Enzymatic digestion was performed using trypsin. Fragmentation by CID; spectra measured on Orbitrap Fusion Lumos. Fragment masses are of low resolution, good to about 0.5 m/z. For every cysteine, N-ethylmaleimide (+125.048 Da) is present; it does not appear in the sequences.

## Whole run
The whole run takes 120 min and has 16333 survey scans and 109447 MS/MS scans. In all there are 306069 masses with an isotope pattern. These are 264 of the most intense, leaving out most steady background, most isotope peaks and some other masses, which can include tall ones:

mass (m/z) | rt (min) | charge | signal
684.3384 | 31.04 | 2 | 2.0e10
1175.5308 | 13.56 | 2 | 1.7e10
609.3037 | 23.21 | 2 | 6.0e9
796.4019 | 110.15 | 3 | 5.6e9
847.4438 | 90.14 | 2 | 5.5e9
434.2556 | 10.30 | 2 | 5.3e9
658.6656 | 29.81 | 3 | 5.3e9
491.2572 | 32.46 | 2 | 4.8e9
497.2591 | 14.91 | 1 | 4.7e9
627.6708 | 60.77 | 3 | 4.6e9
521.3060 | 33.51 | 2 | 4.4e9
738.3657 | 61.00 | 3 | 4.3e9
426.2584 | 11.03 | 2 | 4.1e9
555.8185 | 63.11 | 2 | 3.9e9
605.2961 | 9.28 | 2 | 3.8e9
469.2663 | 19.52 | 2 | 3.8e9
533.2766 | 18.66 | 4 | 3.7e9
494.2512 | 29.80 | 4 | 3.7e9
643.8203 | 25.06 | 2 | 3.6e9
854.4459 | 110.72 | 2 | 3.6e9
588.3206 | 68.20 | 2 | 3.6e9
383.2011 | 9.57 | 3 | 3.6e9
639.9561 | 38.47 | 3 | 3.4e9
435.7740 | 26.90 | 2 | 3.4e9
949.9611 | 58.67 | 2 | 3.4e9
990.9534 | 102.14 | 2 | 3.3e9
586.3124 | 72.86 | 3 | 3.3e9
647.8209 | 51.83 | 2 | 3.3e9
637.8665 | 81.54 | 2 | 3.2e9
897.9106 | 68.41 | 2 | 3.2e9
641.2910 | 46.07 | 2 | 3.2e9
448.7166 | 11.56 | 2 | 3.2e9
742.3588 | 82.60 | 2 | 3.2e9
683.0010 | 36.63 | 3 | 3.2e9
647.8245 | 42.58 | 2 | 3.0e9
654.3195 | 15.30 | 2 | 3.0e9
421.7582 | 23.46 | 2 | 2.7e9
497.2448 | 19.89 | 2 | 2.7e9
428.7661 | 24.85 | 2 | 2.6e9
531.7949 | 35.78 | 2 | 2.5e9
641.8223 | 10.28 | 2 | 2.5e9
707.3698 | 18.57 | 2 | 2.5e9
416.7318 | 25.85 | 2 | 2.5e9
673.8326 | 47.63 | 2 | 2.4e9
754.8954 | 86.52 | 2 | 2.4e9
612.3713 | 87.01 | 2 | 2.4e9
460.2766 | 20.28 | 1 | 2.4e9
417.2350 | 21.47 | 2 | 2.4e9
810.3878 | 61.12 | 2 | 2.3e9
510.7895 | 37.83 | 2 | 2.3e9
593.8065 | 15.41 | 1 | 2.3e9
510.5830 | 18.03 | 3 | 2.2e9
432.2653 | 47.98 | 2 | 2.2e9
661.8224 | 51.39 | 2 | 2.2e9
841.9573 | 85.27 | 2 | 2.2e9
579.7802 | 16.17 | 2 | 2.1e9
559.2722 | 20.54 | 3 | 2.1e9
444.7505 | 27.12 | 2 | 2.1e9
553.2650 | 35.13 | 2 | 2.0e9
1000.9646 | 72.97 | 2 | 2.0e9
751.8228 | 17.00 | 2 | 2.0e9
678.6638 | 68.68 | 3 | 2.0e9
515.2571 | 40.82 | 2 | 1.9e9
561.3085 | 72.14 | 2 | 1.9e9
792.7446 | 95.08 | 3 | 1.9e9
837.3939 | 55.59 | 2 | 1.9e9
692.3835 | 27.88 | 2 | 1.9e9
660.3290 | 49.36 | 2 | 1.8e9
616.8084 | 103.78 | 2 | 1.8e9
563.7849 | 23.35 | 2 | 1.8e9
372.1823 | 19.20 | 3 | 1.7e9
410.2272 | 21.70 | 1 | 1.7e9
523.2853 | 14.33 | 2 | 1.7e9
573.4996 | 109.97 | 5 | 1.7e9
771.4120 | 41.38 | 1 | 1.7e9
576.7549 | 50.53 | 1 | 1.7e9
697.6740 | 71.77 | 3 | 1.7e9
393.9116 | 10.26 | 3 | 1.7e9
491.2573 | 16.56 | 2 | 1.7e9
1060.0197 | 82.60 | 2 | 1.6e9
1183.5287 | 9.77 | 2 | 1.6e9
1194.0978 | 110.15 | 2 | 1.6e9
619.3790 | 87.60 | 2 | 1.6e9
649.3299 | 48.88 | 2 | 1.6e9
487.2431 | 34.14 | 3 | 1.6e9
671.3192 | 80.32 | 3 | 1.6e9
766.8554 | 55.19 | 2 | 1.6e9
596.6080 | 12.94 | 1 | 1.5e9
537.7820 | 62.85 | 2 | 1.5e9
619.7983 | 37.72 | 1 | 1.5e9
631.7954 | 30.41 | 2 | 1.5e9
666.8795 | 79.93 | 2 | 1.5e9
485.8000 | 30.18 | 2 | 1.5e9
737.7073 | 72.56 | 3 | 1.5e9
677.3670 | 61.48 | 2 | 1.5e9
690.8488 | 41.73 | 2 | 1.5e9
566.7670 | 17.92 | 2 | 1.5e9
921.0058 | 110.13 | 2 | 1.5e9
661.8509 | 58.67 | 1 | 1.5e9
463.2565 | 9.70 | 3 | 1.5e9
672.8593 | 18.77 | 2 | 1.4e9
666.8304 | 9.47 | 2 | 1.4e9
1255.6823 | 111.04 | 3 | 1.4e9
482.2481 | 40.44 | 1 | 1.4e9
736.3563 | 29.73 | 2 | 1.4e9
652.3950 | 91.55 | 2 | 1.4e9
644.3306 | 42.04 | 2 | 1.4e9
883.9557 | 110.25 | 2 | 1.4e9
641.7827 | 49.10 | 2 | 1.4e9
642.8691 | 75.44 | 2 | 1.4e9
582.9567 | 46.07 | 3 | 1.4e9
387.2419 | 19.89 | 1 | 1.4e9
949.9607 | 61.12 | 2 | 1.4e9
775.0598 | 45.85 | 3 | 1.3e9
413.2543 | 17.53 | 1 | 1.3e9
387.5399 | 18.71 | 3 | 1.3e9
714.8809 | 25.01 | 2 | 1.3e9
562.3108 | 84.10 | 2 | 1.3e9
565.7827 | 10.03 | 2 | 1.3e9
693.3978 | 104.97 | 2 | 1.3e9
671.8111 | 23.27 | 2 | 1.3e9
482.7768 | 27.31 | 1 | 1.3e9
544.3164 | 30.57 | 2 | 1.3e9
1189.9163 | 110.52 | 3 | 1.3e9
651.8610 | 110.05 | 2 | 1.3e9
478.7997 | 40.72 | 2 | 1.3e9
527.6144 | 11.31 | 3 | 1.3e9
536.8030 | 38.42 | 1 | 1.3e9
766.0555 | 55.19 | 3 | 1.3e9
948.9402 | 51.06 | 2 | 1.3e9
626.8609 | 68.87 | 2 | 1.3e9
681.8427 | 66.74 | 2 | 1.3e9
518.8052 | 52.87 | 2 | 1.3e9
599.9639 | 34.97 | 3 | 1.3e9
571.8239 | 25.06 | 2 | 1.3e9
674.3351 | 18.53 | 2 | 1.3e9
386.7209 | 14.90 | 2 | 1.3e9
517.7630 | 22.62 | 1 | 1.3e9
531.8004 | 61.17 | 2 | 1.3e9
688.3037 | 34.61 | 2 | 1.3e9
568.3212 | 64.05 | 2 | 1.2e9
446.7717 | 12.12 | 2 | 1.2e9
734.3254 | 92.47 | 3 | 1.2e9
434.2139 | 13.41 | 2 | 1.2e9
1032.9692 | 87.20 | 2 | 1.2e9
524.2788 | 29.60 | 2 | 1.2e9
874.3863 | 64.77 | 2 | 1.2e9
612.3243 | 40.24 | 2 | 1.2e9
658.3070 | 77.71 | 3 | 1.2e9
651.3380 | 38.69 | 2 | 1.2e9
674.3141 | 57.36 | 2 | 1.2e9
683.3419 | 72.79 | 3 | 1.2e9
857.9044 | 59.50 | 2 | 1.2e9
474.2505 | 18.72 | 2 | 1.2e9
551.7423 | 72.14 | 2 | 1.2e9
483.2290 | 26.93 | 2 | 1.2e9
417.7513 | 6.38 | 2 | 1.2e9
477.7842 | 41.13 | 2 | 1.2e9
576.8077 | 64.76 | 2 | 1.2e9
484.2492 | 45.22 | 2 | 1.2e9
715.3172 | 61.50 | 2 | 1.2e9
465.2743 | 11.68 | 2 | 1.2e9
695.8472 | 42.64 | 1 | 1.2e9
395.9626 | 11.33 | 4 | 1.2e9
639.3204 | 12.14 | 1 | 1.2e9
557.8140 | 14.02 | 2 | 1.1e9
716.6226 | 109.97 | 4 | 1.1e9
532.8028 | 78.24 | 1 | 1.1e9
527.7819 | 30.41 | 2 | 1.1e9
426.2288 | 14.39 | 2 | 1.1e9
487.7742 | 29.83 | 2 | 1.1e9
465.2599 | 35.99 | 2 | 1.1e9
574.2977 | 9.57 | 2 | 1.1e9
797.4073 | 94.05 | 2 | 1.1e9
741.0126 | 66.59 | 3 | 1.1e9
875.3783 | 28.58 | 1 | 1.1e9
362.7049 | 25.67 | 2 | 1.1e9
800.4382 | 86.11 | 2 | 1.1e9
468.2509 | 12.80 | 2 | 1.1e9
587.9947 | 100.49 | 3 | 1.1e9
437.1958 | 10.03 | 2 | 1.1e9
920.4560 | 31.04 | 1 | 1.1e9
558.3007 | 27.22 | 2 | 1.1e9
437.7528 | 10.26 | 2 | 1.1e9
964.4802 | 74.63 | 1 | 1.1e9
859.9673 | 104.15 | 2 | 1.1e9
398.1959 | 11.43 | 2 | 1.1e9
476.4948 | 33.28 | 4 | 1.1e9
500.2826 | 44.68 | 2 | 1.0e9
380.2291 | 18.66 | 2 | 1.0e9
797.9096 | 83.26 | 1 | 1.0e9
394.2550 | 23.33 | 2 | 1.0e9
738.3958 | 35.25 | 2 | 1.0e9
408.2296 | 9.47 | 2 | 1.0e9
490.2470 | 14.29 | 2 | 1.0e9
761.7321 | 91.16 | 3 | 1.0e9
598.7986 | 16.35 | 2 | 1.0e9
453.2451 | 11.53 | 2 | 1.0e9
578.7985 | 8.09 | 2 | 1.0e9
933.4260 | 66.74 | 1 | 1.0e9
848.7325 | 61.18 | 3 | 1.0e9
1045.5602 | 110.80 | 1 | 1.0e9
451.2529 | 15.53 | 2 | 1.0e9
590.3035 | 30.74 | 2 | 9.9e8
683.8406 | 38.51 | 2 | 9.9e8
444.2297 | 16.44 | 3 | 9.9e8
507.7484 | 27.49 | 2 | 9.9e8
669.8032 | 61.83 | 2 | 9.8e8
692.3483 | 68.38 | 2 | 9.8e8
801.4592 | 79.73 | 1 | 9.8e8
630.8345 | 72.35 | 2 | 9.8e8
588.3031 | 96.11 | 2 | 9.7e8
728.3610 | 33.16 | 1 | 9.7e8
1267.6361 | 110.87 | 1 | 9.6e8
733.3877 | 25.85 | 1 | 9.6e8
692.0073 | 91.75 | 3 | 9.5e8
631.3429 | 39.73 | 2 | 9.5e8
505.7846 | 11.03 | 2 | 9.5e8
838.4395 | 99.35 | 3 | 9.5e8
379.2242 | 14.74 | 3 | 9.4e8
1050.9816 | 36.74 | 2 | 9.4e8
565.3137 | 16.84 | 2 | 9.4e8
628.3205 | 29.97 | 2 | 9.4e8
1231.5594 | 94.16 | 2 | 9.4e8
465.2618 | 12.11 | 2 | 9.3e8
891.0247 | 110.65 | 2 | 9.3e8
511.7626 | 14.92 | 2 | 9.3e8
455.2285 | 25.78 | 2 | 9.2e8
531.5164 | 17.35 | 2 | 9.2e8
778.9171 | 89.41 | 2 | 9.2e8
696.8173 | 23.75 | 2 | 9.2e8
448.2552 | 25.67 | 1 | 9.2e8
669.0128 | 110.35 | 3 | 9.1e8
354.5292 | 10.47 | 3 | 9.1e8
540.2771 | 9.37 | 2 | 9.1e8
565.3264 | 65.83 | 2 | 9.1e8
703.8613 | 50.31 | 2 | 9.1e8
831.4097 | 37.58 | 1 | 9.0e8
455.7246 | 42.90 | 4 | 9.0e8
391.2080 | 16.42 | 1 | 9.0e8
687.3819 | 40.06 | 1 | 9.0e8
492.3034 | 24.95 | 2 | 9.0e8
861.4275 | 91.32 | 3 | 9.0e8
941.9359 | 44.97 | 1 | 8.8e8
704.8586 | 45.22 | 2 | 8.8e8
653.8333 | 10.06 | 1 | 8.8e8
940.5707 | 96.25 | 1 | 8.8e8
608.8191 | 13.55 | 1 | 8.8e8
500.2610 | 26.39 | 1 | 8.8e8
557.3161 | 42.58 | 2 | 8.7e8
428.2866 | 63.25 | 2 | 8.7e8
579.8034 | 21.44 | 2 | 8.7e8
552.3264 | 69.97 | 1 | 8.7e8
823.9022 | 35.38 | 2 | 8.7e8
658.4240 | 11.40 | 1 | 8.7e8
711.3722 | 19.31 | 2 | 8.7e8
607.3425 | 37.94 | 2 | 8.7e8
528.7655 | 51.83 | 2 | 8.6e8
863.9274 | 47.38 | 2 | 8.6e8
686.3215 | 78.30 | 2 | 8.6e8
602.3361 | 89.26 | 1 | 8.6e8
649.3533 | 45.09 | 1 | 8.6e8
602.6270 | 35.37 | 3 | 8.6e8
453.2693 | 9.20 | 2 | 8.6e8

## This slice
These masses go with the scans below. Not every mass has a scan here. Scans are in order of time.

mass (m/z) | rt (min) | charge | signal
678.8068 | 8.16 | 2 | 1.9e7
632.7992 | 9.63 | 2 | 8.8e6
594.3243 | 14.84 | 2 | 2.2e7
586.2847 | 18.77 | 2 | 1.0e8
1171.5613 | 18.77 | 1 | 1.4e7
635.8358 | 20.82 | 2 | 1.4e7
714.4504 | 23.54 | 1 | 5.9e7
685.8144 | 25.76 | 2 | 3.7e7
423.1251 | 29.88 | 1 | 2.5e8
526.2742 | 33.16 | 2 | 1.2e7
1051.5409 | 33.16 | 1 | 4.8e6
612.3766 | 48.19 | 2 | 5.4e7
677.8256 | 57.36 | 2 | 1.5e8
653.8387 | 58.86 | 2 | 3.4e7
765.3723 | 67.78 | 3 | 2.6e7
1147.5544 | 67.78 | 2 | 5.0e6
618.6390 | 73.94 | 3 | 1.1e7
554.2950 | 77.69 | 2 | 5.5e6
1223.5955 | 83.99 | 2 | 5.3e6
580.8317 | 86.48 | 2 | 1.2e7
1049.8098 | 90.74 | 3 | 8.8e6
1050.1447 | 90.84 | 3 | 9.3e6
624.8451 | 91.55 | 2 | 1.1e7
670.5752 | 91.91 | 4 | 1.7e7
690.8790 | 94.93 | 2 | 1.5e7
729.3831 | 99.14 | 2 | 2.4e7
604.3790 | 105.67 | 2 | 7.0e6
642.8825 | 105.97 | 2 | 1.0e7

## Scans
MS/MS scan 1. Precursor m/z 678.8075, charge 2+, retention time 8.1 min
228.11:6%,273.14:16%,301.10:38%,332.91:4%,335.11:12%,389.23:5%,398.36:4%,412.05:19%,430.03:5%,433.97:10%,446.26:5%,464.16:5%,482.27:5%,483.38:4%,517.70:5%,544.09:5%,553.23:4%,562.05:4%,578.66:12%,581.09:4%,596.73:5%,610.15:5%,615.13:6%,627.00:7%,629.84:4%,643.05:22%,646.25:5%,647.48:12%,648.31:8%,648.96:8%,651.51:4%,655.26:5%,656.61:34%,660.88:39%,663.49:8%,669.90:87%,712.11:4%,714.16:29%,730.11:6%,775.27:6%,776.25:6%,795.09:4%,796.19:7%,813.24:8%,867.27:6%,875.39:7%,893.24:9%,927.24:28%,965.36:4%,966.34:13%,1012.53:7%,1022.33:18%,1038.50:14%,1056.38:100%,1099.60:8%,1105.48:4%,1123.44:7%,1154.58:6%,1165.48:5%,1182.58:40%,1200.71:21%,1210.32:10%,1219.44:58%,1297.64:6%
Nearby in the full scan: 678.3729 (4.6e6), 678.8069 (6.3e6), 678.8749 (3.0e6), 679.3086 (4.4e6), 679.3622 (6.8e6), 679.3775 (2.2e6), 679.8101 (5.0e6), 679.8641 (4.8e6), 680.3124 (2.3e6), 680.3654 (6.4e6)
Likeliest peptide: HYENVSYETSK
Confidence in the match: very high, 99%
Peak identities: 1056.38 y9+ | 669.90 precursor-H2O++ | 1219.44 y10+ | 301.10 b2+ | 714.16 y6+ | 927.24 y8+ | 643.05 b5+ | 412.05 b3-H2O+ | 1022.33 b8+ | 273.14 a2+ | 335.11 y3+ | 1210.32 b10+ | 893.24 b7+ | 813.24 y7+ | 796.19 y7-NH3+ | 875.39 b7-H2O+ | 1123.44 b9+ | 730.11 b6+ | 615.13 a5+ | 464.16 y4+ | 430.03 b3+ | 544.09 b4+ | 712.11 b6-H2O+ | 1105.48 b9-H2O+

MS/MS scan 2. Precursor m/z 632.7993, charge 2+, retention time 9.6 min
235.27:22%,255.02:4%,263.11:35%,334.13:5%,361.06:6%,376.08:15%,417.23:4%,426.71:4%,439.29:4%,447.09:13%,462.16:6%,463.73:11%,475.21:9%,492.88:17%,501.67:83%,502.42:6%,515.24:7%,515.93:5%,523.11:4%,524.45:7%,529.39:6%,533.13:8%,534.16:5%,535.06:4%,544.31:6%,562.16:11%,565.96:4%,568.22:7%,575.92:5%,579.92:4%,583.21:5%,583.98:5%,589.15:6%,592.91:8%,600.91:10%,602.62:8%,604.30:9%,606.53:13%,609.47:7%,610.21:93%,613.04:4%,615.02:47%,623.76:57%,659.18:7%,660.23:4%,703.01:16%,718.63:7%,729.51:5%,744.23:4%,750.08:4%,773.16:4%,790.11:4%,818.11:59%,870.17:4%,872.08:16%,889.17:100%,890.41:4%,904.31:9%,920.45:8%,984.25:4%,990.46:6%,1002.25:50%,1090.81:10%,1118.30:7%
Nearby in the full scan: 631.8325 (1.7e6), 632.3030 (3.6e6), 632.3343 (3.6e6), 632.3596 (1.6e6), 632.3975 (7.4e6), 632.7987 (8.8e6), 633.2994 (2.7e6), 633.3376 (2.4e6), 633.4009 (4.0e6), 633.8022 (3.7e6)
Likeliest peptide: VYIADNNNGER
Confidence in the match: very high, 99%
Peak identities: 889.17 y8+ | 501.67 y9++ | 818.11 y7+ | 623.76 precursor-H2O++ | 1002.25 y9+ | 263.11 b2+ | 492.88 y9-H2O++ | 872.08 y8-NH3+ | 703.01 y6+ | 376.08 b3+ | 447.09 b4+ | 562.16 b5+ | 475.21 y4+ | 904.31 b8+ | 659.18 b6-NH3+ | 361.06 y3+ | 589.15 y5+ | 583.21 y10++ | 984.25 y9-H2O+ | 790.11 b7+ | 660.23 b6-NH3+ isotope | 773.16 b7-NH3+

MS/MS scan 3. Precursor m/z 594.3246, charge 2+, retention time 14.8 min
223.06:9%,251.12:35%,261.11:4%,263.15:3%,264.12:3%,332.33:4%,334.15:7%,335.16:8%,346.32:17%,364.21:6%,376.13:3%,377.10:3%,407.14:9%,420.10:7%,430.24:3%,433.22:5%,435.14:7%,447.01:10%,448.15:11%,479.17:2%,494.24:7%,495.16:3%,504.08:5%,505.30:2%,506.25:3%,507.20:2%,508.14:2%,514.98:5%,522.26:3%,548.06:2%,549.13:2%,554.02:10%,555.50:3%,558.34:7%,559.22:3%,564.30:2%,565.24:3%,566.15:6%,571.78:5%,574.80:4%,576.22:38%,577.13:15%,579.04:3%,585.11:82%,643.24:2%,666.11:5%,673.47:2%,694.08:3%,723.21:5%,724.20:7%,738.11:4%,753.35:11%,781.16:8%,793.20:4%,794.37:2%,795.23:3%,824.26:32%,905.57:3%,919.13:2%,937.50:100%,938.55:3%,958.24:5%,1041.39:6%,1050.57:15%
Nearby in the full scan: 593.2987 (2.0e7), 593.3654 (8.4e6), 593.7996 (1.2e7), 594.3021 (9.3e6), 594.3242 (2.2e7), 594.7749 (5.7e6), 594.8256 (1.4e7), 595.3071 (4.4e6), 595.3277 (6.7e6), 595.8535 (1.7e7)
Likeliest peptide: HLLASTASPYK
Confidence in the match: very high, 99%
Peak identities: 937.50 y9+ | 585.11 precursor-H2O++ | 251.12 b2+ | 824.26 y8+ | 346.32 b3-H2O+ | 1050.57 y10+ | 753.35 y7+ | 223.06 a2+ | 407.14 y3+ | 435.14 b4+ | 494.24 y4+ | 364.21 b3+ | 522.26 b5+ | 495.16 y4+ isotope | 938.55 y9+ isotope | 565.24 y5+

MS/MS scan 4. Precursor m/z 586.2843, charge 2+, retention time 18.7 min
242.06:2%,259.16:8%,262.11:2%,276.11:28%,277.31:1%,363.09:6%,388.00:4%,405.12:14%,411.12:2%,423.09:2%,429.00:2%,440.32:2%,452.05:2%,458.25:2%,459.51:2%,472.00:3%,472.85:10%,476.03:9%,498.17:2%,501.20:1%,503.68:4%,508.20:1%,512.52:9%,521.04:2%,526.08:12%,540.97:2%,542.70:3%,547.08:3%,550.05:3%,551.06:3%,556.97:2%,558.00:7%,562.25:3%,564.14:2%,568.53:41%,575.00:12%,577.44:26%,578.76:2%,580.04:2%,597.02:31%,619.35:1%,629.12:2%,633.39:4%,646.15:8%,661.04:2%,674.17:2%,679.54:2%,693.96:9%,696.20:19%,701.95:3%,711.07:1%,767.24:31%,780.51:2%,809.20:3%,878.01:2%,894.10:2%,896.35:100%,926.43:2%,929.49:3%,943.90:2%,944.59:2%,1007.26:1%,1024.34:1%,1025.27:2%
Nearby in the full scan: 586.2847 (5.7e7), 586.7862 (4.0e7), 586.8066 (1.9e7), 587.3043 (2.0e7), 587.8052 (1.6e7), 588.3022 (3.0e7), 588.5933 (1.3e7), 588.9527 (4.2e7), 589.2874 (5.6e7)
Likeliest peptide: FQEAVAYTDK
Confidence in the match: very high, 99%
Peak identities: 896.35 y8+ | 767.24 y7+ | 597.02 y5+ | 276.11 b2+ | 577.44 precursor-H2O++ | 696.20 y6+ | 405.12 b3+ | 575.00 b5+ | 526.08 y4+ | 512.52 y9++ | 476.03 b4+ | 646.15 b6+ | 363.09 y3+ | 503.68 y9-H2O++ | 388.00 b3-NH3+ | 809.20 b7+ | 547.08 a5+ | 1025.27 b9+ | 262.11 y2+

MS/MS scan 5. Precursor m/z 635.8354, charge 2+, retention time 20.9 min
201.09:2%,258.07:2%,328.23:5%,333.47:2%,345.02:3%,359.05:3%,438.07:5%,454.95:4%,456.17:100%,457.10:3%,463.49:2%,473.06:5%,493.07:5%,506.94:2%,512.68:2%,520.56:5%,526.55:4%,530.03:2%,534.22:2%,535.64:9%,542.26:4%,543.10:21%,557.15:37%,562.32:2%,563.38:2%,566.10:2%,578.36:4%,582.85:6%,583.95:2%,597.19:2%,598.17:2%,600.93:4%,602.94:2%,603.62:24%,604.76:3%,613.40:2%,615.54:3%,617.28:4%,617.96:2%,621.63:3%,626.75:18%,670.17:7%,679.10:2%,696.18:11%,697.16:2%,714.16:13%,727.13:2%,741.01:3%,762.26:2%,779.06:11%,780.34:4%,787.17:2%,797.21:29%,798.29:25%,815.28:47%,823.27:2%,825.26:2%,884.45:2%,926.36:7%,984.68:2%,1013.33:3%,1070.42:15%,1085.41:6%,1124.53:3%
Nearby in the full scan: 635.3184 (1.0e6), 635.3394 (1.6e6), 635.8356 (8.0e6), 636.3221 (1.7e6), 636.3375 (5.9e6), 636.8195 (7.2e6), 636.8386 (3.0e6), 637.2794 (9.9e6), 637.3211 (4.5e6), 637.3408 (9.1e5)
Likeliest peptide: SLGSQGAITPPDK
Confidence in the match: very high, 99%
Peak identities: 456.17 y4+ | 815.28 b9+ | 557.15 y5+ | 797.21 b9-H2O+ | 626.75 precursor-H2O++ | 1070.42 y11+ | 714.16 b8+ | 696.18 b8-H2O+ | 535.64 y11++ | 670.17 y6+ | 926.36 y9+ | 473.06 b5+ | 438.07 y4-H2O+ | 780.34 y8-H2O+ | 457.10 y4+ isotope | 1013.33 y10+ | 1124.53 b12+ | 345.02 b4+ | 359.05 y3+ | 258.07 b3+ | 530.03 b6+

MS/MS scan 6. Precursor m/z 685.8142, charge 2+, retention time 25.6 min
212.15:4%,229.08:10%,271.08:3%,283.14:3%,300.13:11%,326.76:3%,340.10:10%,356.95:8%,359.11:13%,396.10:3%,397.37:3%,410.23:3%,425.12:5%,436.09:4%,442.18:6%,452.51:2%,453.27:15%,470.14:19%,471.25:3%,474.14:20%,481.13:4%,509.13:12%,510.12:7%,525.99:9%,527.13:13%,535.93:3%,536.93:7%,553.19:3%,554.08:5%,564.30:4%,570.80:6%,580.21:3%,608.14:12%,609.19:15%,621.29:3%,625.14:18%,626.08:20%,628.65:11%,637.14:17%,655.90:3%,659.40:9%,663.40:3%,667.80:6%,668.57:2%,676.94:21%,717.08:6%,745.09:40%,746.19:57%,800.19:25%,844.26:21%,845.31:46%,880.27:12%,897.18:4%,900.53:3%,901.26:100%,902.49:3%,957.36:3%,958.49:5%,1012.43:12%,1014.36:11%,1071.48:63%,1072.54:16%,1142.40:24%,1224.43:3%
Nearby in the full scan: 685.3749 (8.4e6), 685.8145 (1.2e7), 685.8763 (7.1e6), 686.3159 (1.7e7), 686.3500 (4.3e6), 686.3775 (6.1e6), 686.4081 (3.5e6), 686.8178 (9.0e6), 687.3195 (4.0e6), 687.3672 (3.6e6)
Likeliest peptide: NNAGITYYDPDK
Confidence in the match: very high, 99%
Peak identities: 901.26 y7+ | 1071.48 y9+ | 800.19 y6+ | 1142.40 y10+ | 676.94 precursor-H2O++ | 474.14 y4+ | 470.14 b5+ | 637.14 y5+ | 1072.54 y9+ isotope | 453.27 b5-NH3+ | 527.13 y9-H2O++ | 359.11 y3+ | 1012.43 b9+ | 880.27 b8-NH3+ | 300.13 b3+ | 1014.36 y8+ | 628.65 y11++ | 229.08 b2+ | 340.10 b4-NH3+ | 356.95 b4+ | 554.08 b6-NH3+ | 212.15 b2-NH3+ | 897.18 b8+ | 1224.43 b11+ | 553.19 b6-H2O+ | 471.25 b5+ isotope | 283.14 b3-NH3+

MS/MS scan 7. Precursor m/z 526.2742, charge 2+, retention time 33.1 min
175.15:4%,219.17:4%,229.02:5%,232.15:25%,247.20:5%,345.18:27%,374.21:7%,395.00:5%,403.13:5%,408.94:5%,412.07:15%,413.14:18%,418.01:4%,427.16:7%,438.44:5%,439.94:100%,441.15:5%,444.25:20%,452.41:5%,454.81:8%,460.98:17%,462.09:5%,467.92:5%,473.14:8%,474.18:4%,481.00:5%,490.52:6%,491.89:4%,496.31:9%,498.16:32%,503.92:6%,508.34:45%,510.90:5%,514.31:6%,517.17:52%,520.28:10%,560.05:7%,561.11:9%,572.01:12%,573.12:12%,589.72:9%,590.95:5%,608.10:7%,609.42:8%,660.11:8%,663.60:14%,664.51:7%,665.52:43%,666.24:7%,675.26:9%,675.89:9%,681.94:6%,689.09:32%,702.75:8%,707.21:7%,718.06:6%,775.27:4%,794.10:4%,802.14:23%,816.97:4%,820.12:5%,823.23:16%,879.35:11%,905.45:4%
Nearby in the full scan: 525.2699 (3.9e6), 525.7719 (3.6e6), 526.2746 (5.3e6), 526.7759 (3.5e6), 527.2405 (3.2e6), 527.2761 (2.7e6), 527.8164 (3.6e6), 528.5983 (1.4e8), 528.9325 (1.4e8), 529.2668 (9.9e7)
Likeliest peptide: EVYSEVLGR
Confidence in the match: very high, 99%
Peak identities: 517.17 precursor-H2O++ | 345.18 y3+ | 232.15 y2+ | 444.25 y4+ | 427.16 y4-NH3+ | 707.21 b6+ | 374.21 b3-H2O+ | 229.02 b2+ | 905.45 y8-NH3+ | 175.15 y1+

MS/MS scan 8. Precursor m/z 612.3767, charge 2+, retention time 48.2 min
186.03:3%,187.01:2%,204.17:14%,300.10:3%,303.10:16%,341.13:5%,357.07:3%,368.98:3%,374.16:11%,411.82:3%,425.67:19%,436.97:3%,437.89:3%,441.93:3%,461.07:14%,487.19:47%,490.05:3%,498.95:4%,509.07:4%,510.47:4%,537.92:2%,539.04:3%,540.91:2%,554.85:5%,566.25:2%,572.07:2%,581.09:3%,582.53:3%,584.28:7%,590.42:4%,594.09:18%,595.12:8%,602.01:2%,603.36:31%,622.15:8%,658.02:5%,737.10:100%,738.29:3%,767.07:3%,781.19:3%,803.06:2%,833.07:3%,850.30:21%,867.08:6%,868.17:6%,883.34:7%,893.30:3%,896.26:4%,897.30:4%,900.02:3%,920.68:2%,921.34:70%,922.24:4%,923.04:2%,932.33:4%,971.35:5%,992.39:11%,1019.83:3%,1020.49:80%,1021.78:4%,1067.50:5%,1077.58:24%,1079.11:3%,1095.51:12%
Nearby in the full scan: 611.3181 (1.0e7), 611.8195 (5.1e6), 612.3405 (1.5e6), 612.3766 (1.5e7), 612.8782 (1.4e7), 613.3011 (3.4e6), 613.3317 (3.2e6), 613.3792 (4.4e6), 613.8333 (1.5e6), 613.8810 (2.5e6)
Likeliest peptide: RIAPALDIAVGK
Confidence in the match: very high, 99%
Peak identities: 737.10 b7+ | 1020.49 b10+ | 921.34 b9+ | 487.19 y5+ | 603.36 precursor-H2O++ | 1077.58 b11+ | 850.30 b8+ | 425.67 b8++ | 303.10 y3+ | 204.17 y2+ | 461.07 b9++ | 992.39 a10+ | 374.16 y4+ | 622.15 b6+ | 883.34 y9+ | 584.28 y6-H2O+ | 1067.50 y11+ | 341.13 b3+ | 509.07 b5+ | 922.24 b9+ isotope | 186.03 y2-H2O+ | 738.29 b7+ isotope | 357.07 y4-NH3+

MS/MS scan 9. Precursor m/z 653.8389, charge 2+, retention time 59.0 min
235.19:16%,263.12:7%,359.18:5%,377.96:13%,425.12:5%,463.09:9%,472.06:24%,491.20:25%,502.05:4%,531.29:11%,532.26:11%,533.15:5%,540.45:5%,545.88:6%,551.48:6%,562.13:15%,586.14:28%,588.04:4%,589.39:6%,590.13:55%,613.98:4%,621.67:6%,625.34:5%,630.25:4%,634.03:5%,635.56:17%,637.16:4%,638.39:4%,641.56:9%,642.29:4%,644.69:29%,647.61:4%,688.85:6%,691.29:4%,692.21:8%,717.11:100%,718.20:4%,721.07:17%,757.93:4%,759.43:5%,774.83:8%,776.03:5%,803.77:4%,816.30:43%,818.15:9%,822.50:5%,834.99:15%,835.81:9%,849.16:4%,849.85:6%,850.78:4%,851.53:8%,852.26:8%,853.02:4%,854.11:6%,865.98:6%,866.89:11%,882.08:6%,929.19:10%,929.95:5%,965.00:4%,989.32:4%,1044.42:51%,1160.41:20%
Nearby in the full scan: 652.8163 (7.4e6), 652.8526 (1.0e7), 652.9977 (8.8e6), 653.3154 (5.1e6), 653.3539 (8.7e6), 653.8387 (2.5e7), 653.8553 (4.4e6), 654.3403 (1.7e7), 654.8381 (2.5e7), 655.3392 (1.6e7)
Likeliest peptide: YVDLVMNPEVK
Confidence in the match: very high, 99%
Peak identities: 717.11 y6+ | 590.13 b5+ | 1044.42 y9+ | 816.30 y7+ | 644.69 precursor-H2O++ | 586.14 y5+ | 491.20 b4+ | 472.06 y4+ | 1160.41 b10+ | 721.07 b6+ | 235.19 a2+ | 562.13 a5+ | 834.99 b7+ | 377.96 b3+ | 929.19 y8+ | 463.09 a4+ | 835.81 b7+ isotope | 818.15 b7-NH3+ | 263.12 b2+ | 359.18 y6++ | 718.20 y6+ isotope

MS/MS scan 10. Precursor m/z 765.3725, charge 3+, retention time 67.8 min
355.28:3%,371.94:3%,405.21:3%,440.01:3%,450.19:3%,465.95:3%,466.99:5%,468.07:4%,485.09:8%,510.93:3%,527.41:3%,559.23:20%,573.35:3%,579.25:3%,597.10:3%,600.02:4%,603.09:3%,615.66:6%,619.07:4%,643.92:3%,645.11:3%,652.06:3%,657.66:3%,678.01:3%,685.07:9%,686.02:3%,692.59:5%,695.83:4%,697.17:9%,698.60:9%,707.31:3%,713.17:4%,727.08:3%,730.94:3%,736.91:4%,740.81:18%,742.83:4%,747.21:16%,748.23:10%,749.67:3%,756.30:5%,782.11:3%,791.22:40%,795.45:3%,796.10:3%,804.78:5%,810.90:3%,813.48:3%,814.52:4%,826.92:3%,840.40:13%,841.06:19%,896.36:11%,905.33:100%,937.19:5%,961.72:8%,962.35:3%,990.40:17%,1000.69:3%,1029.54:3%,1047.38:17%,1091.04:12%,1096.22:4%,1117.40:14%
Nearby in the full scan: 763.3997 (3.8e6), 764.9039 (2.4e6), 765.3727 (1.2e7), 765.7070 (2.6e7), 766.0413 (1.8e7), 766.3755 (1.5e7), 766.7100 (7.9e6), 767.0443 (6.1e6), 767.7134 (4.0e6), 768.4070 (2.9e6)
Likeliest peptide: LSNGIEVTSYIPGEGHNLQEH
Confidence in the match: very high, 99%
Peak identities: 905.33 y16++ | 791.22 y14++ | 559.23 y10++ | 841.06 y15++ | 740.81 y13++ | 1047.38 y19++ | 990.40 y18++ | 1117.40 y10+ | 1091.04 y20++ | 896.36 y16-H2O++ | 697.17 y12++ | 485.09 b5+ | 961.72 y17++ | 814.52 b8+

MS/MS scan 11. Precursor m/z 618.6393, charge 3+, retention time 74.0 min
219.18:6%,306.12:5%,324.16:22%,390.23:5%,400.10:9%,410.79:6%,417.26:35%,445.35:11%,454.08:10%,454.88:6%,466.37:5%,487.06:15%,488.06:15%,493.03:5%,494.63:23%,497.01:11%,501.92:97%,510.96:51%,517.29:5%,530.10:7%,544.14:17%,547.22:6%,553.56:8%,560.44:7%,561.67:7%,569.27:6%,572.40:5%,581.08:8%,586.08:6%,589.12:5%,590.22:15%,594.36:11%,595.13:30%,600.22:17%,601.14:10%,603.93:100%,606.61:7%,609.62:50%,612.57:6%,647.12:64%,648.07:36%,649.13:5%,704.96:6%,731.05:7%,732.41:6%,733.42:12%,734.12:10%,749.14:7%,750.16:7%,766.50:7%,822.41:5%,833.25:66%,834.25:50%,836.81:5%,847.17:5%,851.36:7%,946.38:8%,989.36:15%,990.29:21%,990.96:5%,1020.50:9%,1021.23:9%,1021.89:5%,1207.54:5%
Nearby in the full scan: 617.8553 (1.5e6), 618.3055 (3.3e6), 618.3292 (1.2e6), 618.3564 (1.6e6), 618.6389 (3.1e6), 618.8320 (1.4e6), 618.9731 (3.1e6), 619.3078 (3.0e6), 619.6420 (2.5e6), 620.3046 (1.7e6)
Likeliest peptide: AHIGEIQASIWPEDMR with an M+1 precursor
Confidence in the match: very high, 99%
Peak identities: 603.93 b11++ | 501.92 b10-H2O++ | 833.25 y6+ | 647.12 y5+ | 510.96 b10++ | 417.26 y6++ | 324.16 y5++ | 445.35 b9-H2O++ | 454.08 b9++ | 1020.50 b10+ | 946.38 y7+ | 766.50 y13++ | 410.79 b8++ | 732.41 b7-NH3+ | 517.29 y8++ | 306.12 y2+

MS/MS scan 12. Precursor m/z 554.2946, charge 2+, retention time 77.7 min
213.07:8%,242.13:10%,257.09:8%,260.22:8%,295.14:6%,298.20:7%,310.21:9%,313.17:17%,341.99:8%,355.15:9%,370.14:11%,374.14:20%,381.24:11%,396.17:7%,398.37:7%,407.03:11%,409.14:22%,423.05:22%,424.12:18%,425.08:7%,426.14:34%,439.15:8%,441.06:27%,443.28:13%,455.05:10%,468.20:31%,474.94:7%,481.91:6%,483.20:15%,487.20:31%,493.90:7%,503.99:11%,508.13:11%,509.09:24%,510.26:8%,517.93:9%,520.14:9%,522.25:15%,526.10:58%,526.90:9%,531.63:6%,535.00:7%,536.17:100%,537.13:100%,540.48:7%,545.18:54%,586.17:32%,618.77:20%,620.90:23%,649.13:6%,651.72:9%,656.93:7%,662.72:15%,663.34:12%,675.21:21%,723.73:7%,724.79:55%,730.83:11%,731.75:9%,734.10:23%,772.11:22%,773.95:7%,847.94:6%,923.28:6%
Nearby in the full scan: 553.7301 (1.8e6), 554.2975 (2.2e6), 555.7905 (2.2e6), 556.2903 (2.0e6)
Likeliest peptide: GDYWVLNLK
Confidence in the match: very high, 99%
Peak identities: 526.10 y8++ | 545.18 precursor-H2O++ | 586.17 y5+ | 487.20 y4+ | 468.20 y7++ | 620.90 b5+ | 734.10 b6+ | 772.11 y6+ | 374.14 y3+ | 503.99 b4-H2O+ | 260.22 y2+

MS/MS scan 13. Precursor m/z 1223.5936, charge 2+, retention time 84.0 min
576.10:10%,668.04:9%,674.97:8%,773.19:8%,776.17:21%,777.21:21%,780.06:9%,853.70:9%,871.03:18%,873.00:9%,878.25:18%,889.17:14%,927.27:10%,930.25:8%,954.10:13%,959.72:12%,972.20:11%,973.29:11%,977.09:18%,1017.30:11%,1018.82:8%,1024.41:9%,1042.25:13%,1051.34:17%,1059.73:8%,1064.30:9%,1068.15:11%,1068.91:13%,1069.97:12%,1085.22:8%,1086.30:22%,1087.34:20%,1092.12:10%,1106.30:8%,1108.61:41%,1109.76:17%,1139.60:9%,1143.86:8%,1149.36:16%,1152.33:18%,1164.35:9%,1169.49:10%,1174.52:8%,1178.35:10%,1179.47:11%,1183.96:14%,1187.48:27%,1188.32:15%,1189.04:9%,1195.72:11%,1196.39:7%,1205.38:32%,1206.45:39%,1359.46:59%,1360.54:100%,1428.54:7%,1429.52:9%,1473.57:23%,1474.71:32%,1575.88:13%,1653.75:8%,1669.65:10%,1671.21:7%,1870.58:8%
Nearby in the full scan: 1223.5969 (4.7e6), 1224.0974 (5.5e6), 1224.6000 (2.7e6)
Likeliest peptide: EVVADEDLTNPNMQ[+0.9840]ISLTEAQK
Confidence in the match: very low, 30%
Competing matches: EVVADEDLTNPN[+0.9840]MQISLTEAQK (very low, 25%); EVVADEDLTN[+0.9840]PNMQISLTEAQK (very low, 25%); EVVADEDLTNPNMQISLTEAQK with an M+1 precursor (very low, 10%)
Either deamidation, or the instrument picked a heavier isotope.
Peak identities (top candidate): 1360.54 y12+ | 1474.71 y13+ | 1086.30 b10+ | 776.17 y7+ | 871.03 b8+ | 1149.36 y10+ | 889.17 y8+ | 954.10 b9-H2O+ | 972.20 b9+ | 1068.15 b10-H2O+ | 576.10 y5+ | 1024.41 y18++ | 1059.73 y19++ | 1870.58 b17+ | 1428.54 b13+

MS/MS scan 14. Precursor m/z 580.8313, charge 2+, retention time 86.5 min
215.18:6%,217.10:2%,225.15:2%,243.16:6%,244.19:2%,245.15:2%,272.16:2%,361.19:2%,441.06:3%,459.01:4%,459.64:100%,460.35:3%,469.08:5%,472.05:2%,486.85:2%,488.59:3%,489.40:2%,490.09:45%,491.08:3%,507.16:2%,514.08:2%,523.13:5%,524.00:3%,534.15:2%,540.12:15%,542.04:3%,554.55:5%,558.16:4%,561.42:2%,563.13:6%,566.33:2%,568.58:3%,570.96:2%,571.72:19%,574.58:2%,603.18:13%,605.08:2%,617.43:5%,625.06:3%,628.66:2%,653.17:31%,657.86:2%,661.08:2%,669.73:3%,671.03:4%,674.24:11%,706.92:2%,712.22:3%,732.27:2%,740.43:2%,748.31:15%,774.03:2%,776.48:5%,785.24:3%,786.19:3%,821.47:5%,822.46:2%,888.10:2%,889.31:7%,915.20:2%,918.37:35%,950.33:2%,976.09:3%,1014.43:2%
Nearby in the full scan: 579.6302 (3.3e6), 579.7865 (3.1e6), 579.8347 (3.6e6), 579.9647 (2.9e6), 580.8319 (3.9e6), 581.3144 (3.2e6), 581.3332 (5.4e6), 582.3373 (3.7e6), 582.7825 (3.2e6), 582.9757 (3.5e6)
Likeliest peptide: ELPFAIETLK
Confidence in the match: high, 95%
Peak identities: 459.64 y8++ | 490.09 y4+ | 918.37 y8+ | 653.17 b6-H2O+ | 571.72 precursor-H2O++ | 540.12 b5-H2O+ | 603.18 y5+ | 674.24 y6+ | 821.47 y7+ | 469.08 b4-H2O+ | 558.16 b5+ | 491.08 y4+ isotope | 361.19 y3+ | 472.05 y4-H2O+ | 822.46 y7+ isotope

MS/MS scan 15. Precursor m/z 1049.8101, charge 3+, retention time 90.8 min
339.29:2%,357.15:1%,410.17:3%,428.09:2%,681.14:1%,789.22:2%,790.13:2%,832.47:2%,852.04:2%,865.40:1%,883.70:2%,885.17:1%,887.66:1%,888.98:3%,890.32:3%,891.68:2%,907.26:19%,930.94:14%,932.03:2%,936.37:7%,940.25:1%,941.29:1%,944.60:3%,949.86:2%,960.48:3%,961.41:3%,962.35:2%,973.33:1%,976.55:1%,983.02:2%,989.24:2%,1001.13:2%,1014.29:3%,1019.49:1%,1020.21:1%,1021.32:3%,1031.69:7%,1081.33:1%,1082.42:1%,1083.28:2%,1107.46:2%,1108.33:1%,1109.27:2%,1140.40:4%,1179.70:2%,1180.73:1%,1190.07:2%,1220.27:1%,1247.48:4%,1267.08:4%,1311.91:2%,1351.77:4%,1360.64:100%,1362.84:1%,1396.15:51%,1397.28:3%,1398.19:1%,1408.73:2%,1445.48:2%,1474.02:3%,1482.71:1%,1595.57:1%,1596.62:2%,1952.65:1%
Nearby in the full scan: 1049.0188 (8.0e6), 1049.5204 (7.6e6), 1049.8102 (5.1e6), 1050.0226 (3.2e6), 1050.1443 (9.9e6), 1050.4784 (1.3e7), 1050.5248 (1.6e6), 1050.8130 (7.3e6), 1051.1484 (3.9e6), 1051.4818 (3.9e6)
Likeliest peptide: EAGVAPEDVDYINAHGTSTFYNDLYETR
Confidence in the match: very high, 99%
Peak identities: 1360.64 y23++ | 1396.15 y24++ | 907.26 y23+++ | 930.94 y24+++ | 1351.77 y23-H2O++ | 1247.48 y21++ | 1140.40 y19++ | 410.17 b5-H2O+ | 1474.02 y26++ | 1083.28 y18++ | 1190.07 y20++ | 339.29 b4-H2O+ | 428.09 b5+

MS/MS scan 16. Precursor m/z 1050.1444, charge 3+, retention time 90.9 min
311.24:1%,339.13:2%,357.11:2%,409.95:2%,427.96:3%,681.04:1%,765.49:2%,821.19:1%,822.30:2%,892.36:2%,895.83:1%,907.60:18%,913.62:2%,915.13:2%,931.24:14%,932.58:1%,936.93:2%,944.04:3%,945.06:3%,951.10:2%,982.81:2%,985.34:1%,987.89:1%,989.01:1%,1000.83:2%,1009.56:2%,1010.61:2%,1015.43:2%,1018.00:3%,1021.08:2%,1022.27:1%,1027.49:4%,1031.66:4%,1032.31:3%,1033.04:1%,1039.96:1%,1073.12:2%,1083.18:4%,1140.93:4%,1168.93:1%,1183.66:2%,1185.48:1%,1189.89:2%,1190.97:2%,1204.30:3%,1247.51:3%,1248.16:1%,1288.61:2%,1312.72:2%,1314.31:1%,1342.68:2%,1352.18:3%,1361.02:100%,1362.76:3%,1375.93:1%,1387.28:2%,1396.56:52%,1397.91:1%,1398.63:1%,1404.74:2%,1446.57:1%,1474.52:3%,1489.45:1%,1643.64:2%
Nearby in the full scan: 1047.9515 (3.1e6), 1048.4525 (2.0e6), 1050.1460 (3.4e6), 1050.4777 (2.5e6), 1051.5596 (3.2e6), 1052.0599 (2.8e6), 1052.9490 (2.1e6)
Likeliest peptide: EAGVAPEDVDYINAHGTSTFYNDLYETR with an M+1 precursor
Confidence in the match: high, 85%
Peak identities: 1361.02 y23++ | 1396.56 y24++ | 907.60 y23+++ | 931.24 y24+++ | 1140.93 y19++ | 1083.18 y18++ | 945.06 y16++ | 1247.51 y21++ | 1474.52 y26++ | 357.11 b4+ | 892.36 y7-H2O+ | 1387.28 y24-H2O++

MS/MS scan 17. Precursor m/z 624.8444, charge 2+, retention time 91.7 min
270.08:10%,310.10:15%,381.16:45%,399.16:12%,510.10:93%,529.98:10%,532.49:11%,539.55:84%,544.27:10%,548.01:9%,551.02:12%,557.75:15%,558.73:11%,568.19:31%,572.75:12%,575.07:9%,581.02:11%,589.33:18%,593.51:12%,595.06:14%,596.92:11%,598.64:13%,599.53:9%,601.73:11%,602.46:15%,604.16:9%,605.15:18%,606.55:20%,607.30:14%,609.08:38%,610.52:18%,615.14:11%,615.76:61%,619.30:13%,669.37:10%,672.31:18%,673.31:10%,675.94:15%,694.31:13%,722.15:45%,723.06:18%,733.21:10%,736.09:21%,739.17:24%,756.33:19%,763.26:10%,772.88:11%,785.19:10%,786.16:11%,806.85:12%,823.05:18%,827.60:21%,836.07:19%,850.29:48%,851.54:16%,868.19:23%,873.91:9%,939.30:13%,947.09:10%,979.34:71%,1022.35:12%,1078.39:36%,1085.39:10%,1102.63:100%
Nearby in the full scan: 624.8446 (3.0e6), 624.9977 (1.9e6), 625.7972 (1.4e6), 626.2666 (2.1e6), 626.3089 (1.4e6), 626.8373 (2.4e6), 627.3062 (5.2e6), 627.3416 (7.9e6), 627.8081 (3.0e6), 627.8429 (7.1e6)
Likeliest peptide: GIVENLLEAYK
Confidence in the match: very high, 99%
Peak identities: 1102.63 b10+ | 510.10 y4+ | 539.55 y9++ | 979.34 y8+ | 615.76 precursor-H2O++ | 850.29 y7+ | 381.16 y3+ | 1078.39 y9+ | 739.17 b7+ | 868.19 b8+ | 736.09 y6+ | 605.15 y5-H2O+ | 310.10 y2+ | 939.30 b9+ | 399.16 b4+ | 270.08 b3+ | 1085.39 b10-NH3+

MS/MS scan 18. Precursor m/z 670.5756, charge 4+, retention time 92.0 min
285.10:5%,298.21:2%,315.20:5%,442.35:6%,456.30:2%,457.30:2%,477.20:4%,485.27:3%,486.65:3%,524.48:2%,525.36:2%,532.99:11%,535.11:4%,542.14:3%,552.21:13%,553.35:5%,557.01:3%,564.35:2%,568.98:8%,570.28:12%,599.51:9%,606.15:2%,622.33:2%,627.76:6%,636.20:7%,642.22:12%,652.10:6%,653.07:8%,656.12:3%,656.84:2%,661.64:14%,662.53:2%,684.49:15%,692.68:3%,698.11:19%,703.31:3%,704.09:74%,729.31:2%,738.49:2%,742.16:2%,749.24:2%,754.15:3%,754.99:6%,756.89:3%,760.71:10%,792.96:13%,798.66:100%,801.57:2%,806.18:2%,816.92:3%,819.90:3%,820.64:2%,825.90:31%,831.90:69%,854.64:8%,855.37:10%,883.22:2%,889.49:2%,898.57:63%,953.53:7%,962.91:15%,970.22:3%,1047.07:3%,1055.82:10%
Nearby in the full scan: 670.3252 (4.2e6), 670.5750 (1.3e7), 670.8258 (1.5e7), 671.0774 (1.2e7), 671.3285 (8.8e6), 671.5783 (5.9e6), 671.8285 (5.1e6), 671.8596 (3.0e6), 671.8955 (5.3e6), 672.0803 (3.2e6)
Likeliest peptide: GQVNGIWQSLCLQEIGYHEHNK with an M+1 precursor
Confidence in the match: very high, 98%
Peak identities: 798.66 y12++ | 704.09 b12-H2O++ or y16+++ | 831.90 y20+++ | 898.57 y14++ | 825.90 y20-H2O+++ | 698.11 y16-H2O+++ | 684.49 y11++ | 962.91 y15++ | 552.21 b6-NH3+ | 642.22 y15+++ | 570.28 y13+++ | 532.99 y12+++ | 1055.82 y16++ | 855.37 y13++ or a8+ | 760.71 y18+++ | 599.51 y14+++ | 553.35 b6-NH3+ isotope | 285.10 b3+ | 456.30 b5+

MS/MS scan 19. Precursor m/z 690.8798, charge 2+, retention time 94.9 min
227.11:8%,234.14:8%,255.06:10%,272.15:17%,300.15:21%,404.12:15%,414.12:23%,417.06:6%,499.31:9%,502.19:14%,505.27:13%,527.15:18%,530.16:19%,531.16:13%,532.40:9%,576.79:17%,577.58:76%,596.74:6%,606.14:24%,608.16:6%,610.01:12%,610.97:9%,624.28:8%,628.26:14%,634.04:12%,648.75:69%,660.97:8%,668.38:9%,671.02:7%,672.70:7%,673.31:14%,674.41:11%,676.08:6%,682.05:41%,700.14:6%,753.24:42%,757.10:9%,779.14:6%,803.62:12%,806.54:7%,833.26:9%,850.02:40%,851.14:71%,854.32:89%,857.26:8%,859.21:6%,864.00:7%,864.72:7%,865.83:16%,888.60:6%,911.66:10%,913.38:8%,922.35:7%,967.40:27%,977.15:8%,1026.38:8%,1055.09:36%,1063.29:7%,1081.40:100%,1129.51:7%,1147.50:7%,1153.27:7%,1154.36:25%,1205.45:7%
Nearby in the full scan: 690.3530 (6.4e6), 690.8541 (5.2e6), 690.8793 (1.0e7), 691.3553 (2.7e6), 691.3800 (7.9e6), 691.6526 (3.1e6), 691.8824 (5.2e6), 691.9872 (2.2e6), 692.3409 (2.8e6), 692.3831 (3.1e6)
Likeliest peptide: WLNLTFTTGISK
Confidence in the match: very high, 99%
Peak identities: 1081.40 y10+ | 854.32 y8+ | 753.24 y7+ | 682.05 precursor-H2O++ | 967.40 y9+ | 606.14 y6+ | 414.12 b3+ | 300.15 b2+ | 527.15 b4+ | 272.15 a2+ | 404.12 y4+ | 628.26 b5+ | 505.27 y5+ | 234.14 y2+ | 1129.51 b10-H2O+ | 1147.50 b10+

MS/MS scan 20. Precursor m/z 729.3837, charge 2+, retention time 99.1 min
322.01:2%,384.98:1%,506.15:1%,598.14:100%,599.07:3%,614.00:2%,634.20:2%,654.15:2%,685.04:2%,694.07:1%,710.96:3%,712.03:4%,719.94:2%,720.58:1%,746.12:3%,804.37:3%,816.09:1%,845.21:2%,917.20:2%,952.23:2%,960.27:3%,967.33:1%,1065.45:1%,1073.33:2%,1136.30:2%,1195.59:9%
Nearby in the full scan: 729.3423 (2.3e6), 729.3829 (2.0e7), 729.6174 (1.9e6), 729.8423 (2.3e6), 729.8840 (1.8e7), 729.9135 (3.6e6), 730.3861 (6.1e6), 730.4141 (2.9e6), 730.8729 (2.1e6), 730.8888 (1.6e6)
Likeliest peptide: YVPMYGIQIAFR
Confidence in the match: very high, 99%
Peak identities: 598.14 y10++ | 1195.59 y10+ | 804.37 y7+ | 710.96 b6+ | 1136.30 b10+ | 322.01 y2+ | 634.20 y5+ | 506.15 y4+ | 1065.45 b9+

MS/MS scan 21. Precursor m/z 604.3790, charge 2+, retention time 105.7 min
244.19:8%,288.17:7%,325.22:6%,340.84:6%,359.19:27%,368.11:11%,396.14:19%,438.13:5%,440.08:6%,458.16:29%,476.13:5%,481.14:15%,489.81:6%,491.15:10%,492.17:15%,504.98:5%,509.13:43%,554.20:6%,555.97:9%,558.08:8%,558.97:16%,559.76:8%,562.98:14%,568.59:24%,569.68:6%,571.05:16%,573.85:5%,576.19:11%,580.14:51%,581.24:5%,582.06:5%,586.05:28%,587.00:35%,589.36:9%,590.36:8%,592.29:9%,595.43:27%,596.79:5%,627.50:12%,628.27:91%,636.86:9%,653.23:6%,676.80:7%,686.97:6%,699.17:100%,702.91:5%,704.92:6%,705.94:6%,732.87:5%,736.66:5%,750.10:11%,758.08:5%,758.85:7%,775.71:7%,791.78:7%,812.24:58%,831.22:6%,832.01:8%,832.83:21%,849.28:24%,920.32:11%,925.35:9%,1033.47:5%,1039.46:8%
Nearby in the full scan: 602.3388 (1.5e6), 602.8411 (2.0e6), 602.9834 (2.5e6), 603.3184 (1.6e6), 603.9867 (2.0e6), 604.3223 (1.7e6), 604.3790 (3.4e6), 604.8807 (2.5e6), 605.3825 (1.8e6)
Likeliest peptide: APNLLAGLVAIR
Confidence in the match: very high, 99%
Peak identities: 699.17 y7+ | 628.27 y6+ | 812.24 y8+ | 580.14 b6+ | 509.13 b5+ | 458.16 y4+ | 359.19 y3+ | 595.43 precursor-H2O++ | 849.28 b9+ | 568.59 y11++ | 396.14 b4+ | 571.05 y5+ | 492.17 b5-NH3+ | 481.14 a5+ | 562.98 b6-NH3+ | 920.32 b10+ | 368.11 a4+ | 750.10 b8+ | 491.15 b5-H2O+ | 925.35 y9+ | 1039.46 y10+ | 288.17 y2+ | 831.22 b9-H2O+ | 440.08 y4-H2O+ | 554.20 y5-NH3+ | 581.24 b6+ isotope | 1033.47 b11+

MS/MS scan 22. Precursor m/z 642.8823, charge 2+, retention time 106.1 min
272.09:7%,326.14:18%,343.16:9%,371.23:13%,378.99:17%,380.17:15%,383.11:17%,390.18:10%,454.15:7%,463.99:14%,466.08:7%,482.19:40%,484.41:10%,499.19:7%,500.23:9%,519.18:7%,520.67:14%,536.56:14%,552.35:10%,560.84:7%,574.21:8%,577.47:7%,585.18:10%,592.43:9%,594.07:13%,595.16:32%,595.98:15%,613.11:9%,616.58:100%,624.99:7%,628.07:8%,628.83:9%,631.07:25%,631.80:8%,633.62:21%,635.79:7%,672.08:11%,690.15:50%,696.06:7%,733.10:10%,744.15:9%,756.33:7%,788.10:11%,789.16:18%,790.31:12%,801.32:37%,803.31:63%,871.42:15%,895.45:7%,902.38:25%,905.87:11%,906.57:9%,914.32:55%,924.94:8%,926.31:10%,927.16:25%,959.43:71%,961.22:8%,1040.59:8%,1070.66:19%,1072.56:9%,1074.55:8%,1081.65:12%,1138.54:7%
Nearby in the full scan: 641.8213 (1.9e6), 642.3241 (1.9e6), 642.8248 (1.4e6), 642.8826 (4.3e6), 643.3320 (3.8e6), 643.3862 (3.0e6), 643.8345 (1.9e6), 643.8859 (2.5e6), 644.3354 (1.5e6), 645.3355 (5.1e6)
Likeliest peptide: DPIGVIPLYIGK
Confidence in the match: high, 95%
Peak identities: 959.43 y9+ | 803.31 y7+ | 690.15 y6+ | 482.19 b5+ | 595.16 b6+ | 902.38 y8+ | 633.62 precursor-H2O++ | 326.14 b3+ | 383.11 b4+ | 595.98 b6+ isotope | 463.99 b5-H2O+ | 1081.65 b10+ | 585.18 y11++ | 1072.56 y10+ | 454.15 a5+ | 1138.54 b11+

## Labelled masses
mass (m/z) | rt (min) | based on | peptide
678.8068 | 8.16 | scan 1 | HYENVSYETSK
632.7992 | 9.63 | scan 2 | VYIADNNNGER
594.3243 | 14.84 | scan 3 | HLLASTASPYK
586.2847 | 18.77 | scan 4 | FQEAVAYTDK
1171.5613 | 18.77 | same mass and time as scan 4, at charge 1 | FQEAVAYTDK
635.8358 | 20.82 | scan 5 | SLGSQGAITPPDK
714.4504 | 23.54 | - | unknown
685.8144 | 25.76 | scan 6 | NNAGITYYDPDK
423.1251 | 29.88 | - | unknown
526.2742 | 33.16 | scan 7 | EVYSEVLGR
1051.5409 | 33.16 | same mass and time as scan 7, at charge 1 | EVYSEVLGR
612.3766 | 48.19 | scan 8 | RIAPALDIAVGK
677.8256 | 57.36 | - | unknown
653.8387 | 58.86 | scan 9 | YVDLVMNPEVK
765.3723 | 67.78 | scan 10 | LSNGIEVTSYIPGEGHNLQEH
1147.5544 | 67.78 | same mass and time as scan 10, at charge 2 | LSNGIEVTSYIPGEGHNLQEH
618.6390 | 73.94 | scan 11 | AHIGEIQASIWPEDMR with an M+1 precursor
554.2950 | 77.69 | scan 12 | GDYWVLNLK
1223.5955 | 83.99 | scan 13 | EVVADEDLTNPNMQ[+0.9840]ISLTEAQK (uncertain)
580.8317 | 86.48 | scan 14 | ELPFAIETLK
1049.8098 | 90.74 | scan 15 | EAGVAPEDVDYINAHGTSTFYNDLYETR
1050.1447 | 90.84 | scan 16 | EAGVAPEDVDYINAHGTSTFYNDLYETR with an M+1 precursor
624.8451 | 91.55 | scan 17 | GIVENLLEAYK
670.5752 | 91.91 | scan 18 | GQVNGIWQSLCLQEIGYHEHNK with an M+1 precursor
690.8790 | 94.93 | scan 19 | WLNLTFTTGISK
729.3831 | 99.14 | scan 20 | YVPMYGIQIAFR
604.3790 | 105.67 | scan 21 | APNLLAGLVAIR
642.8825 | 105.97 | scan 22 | DPIGVIPLYIGK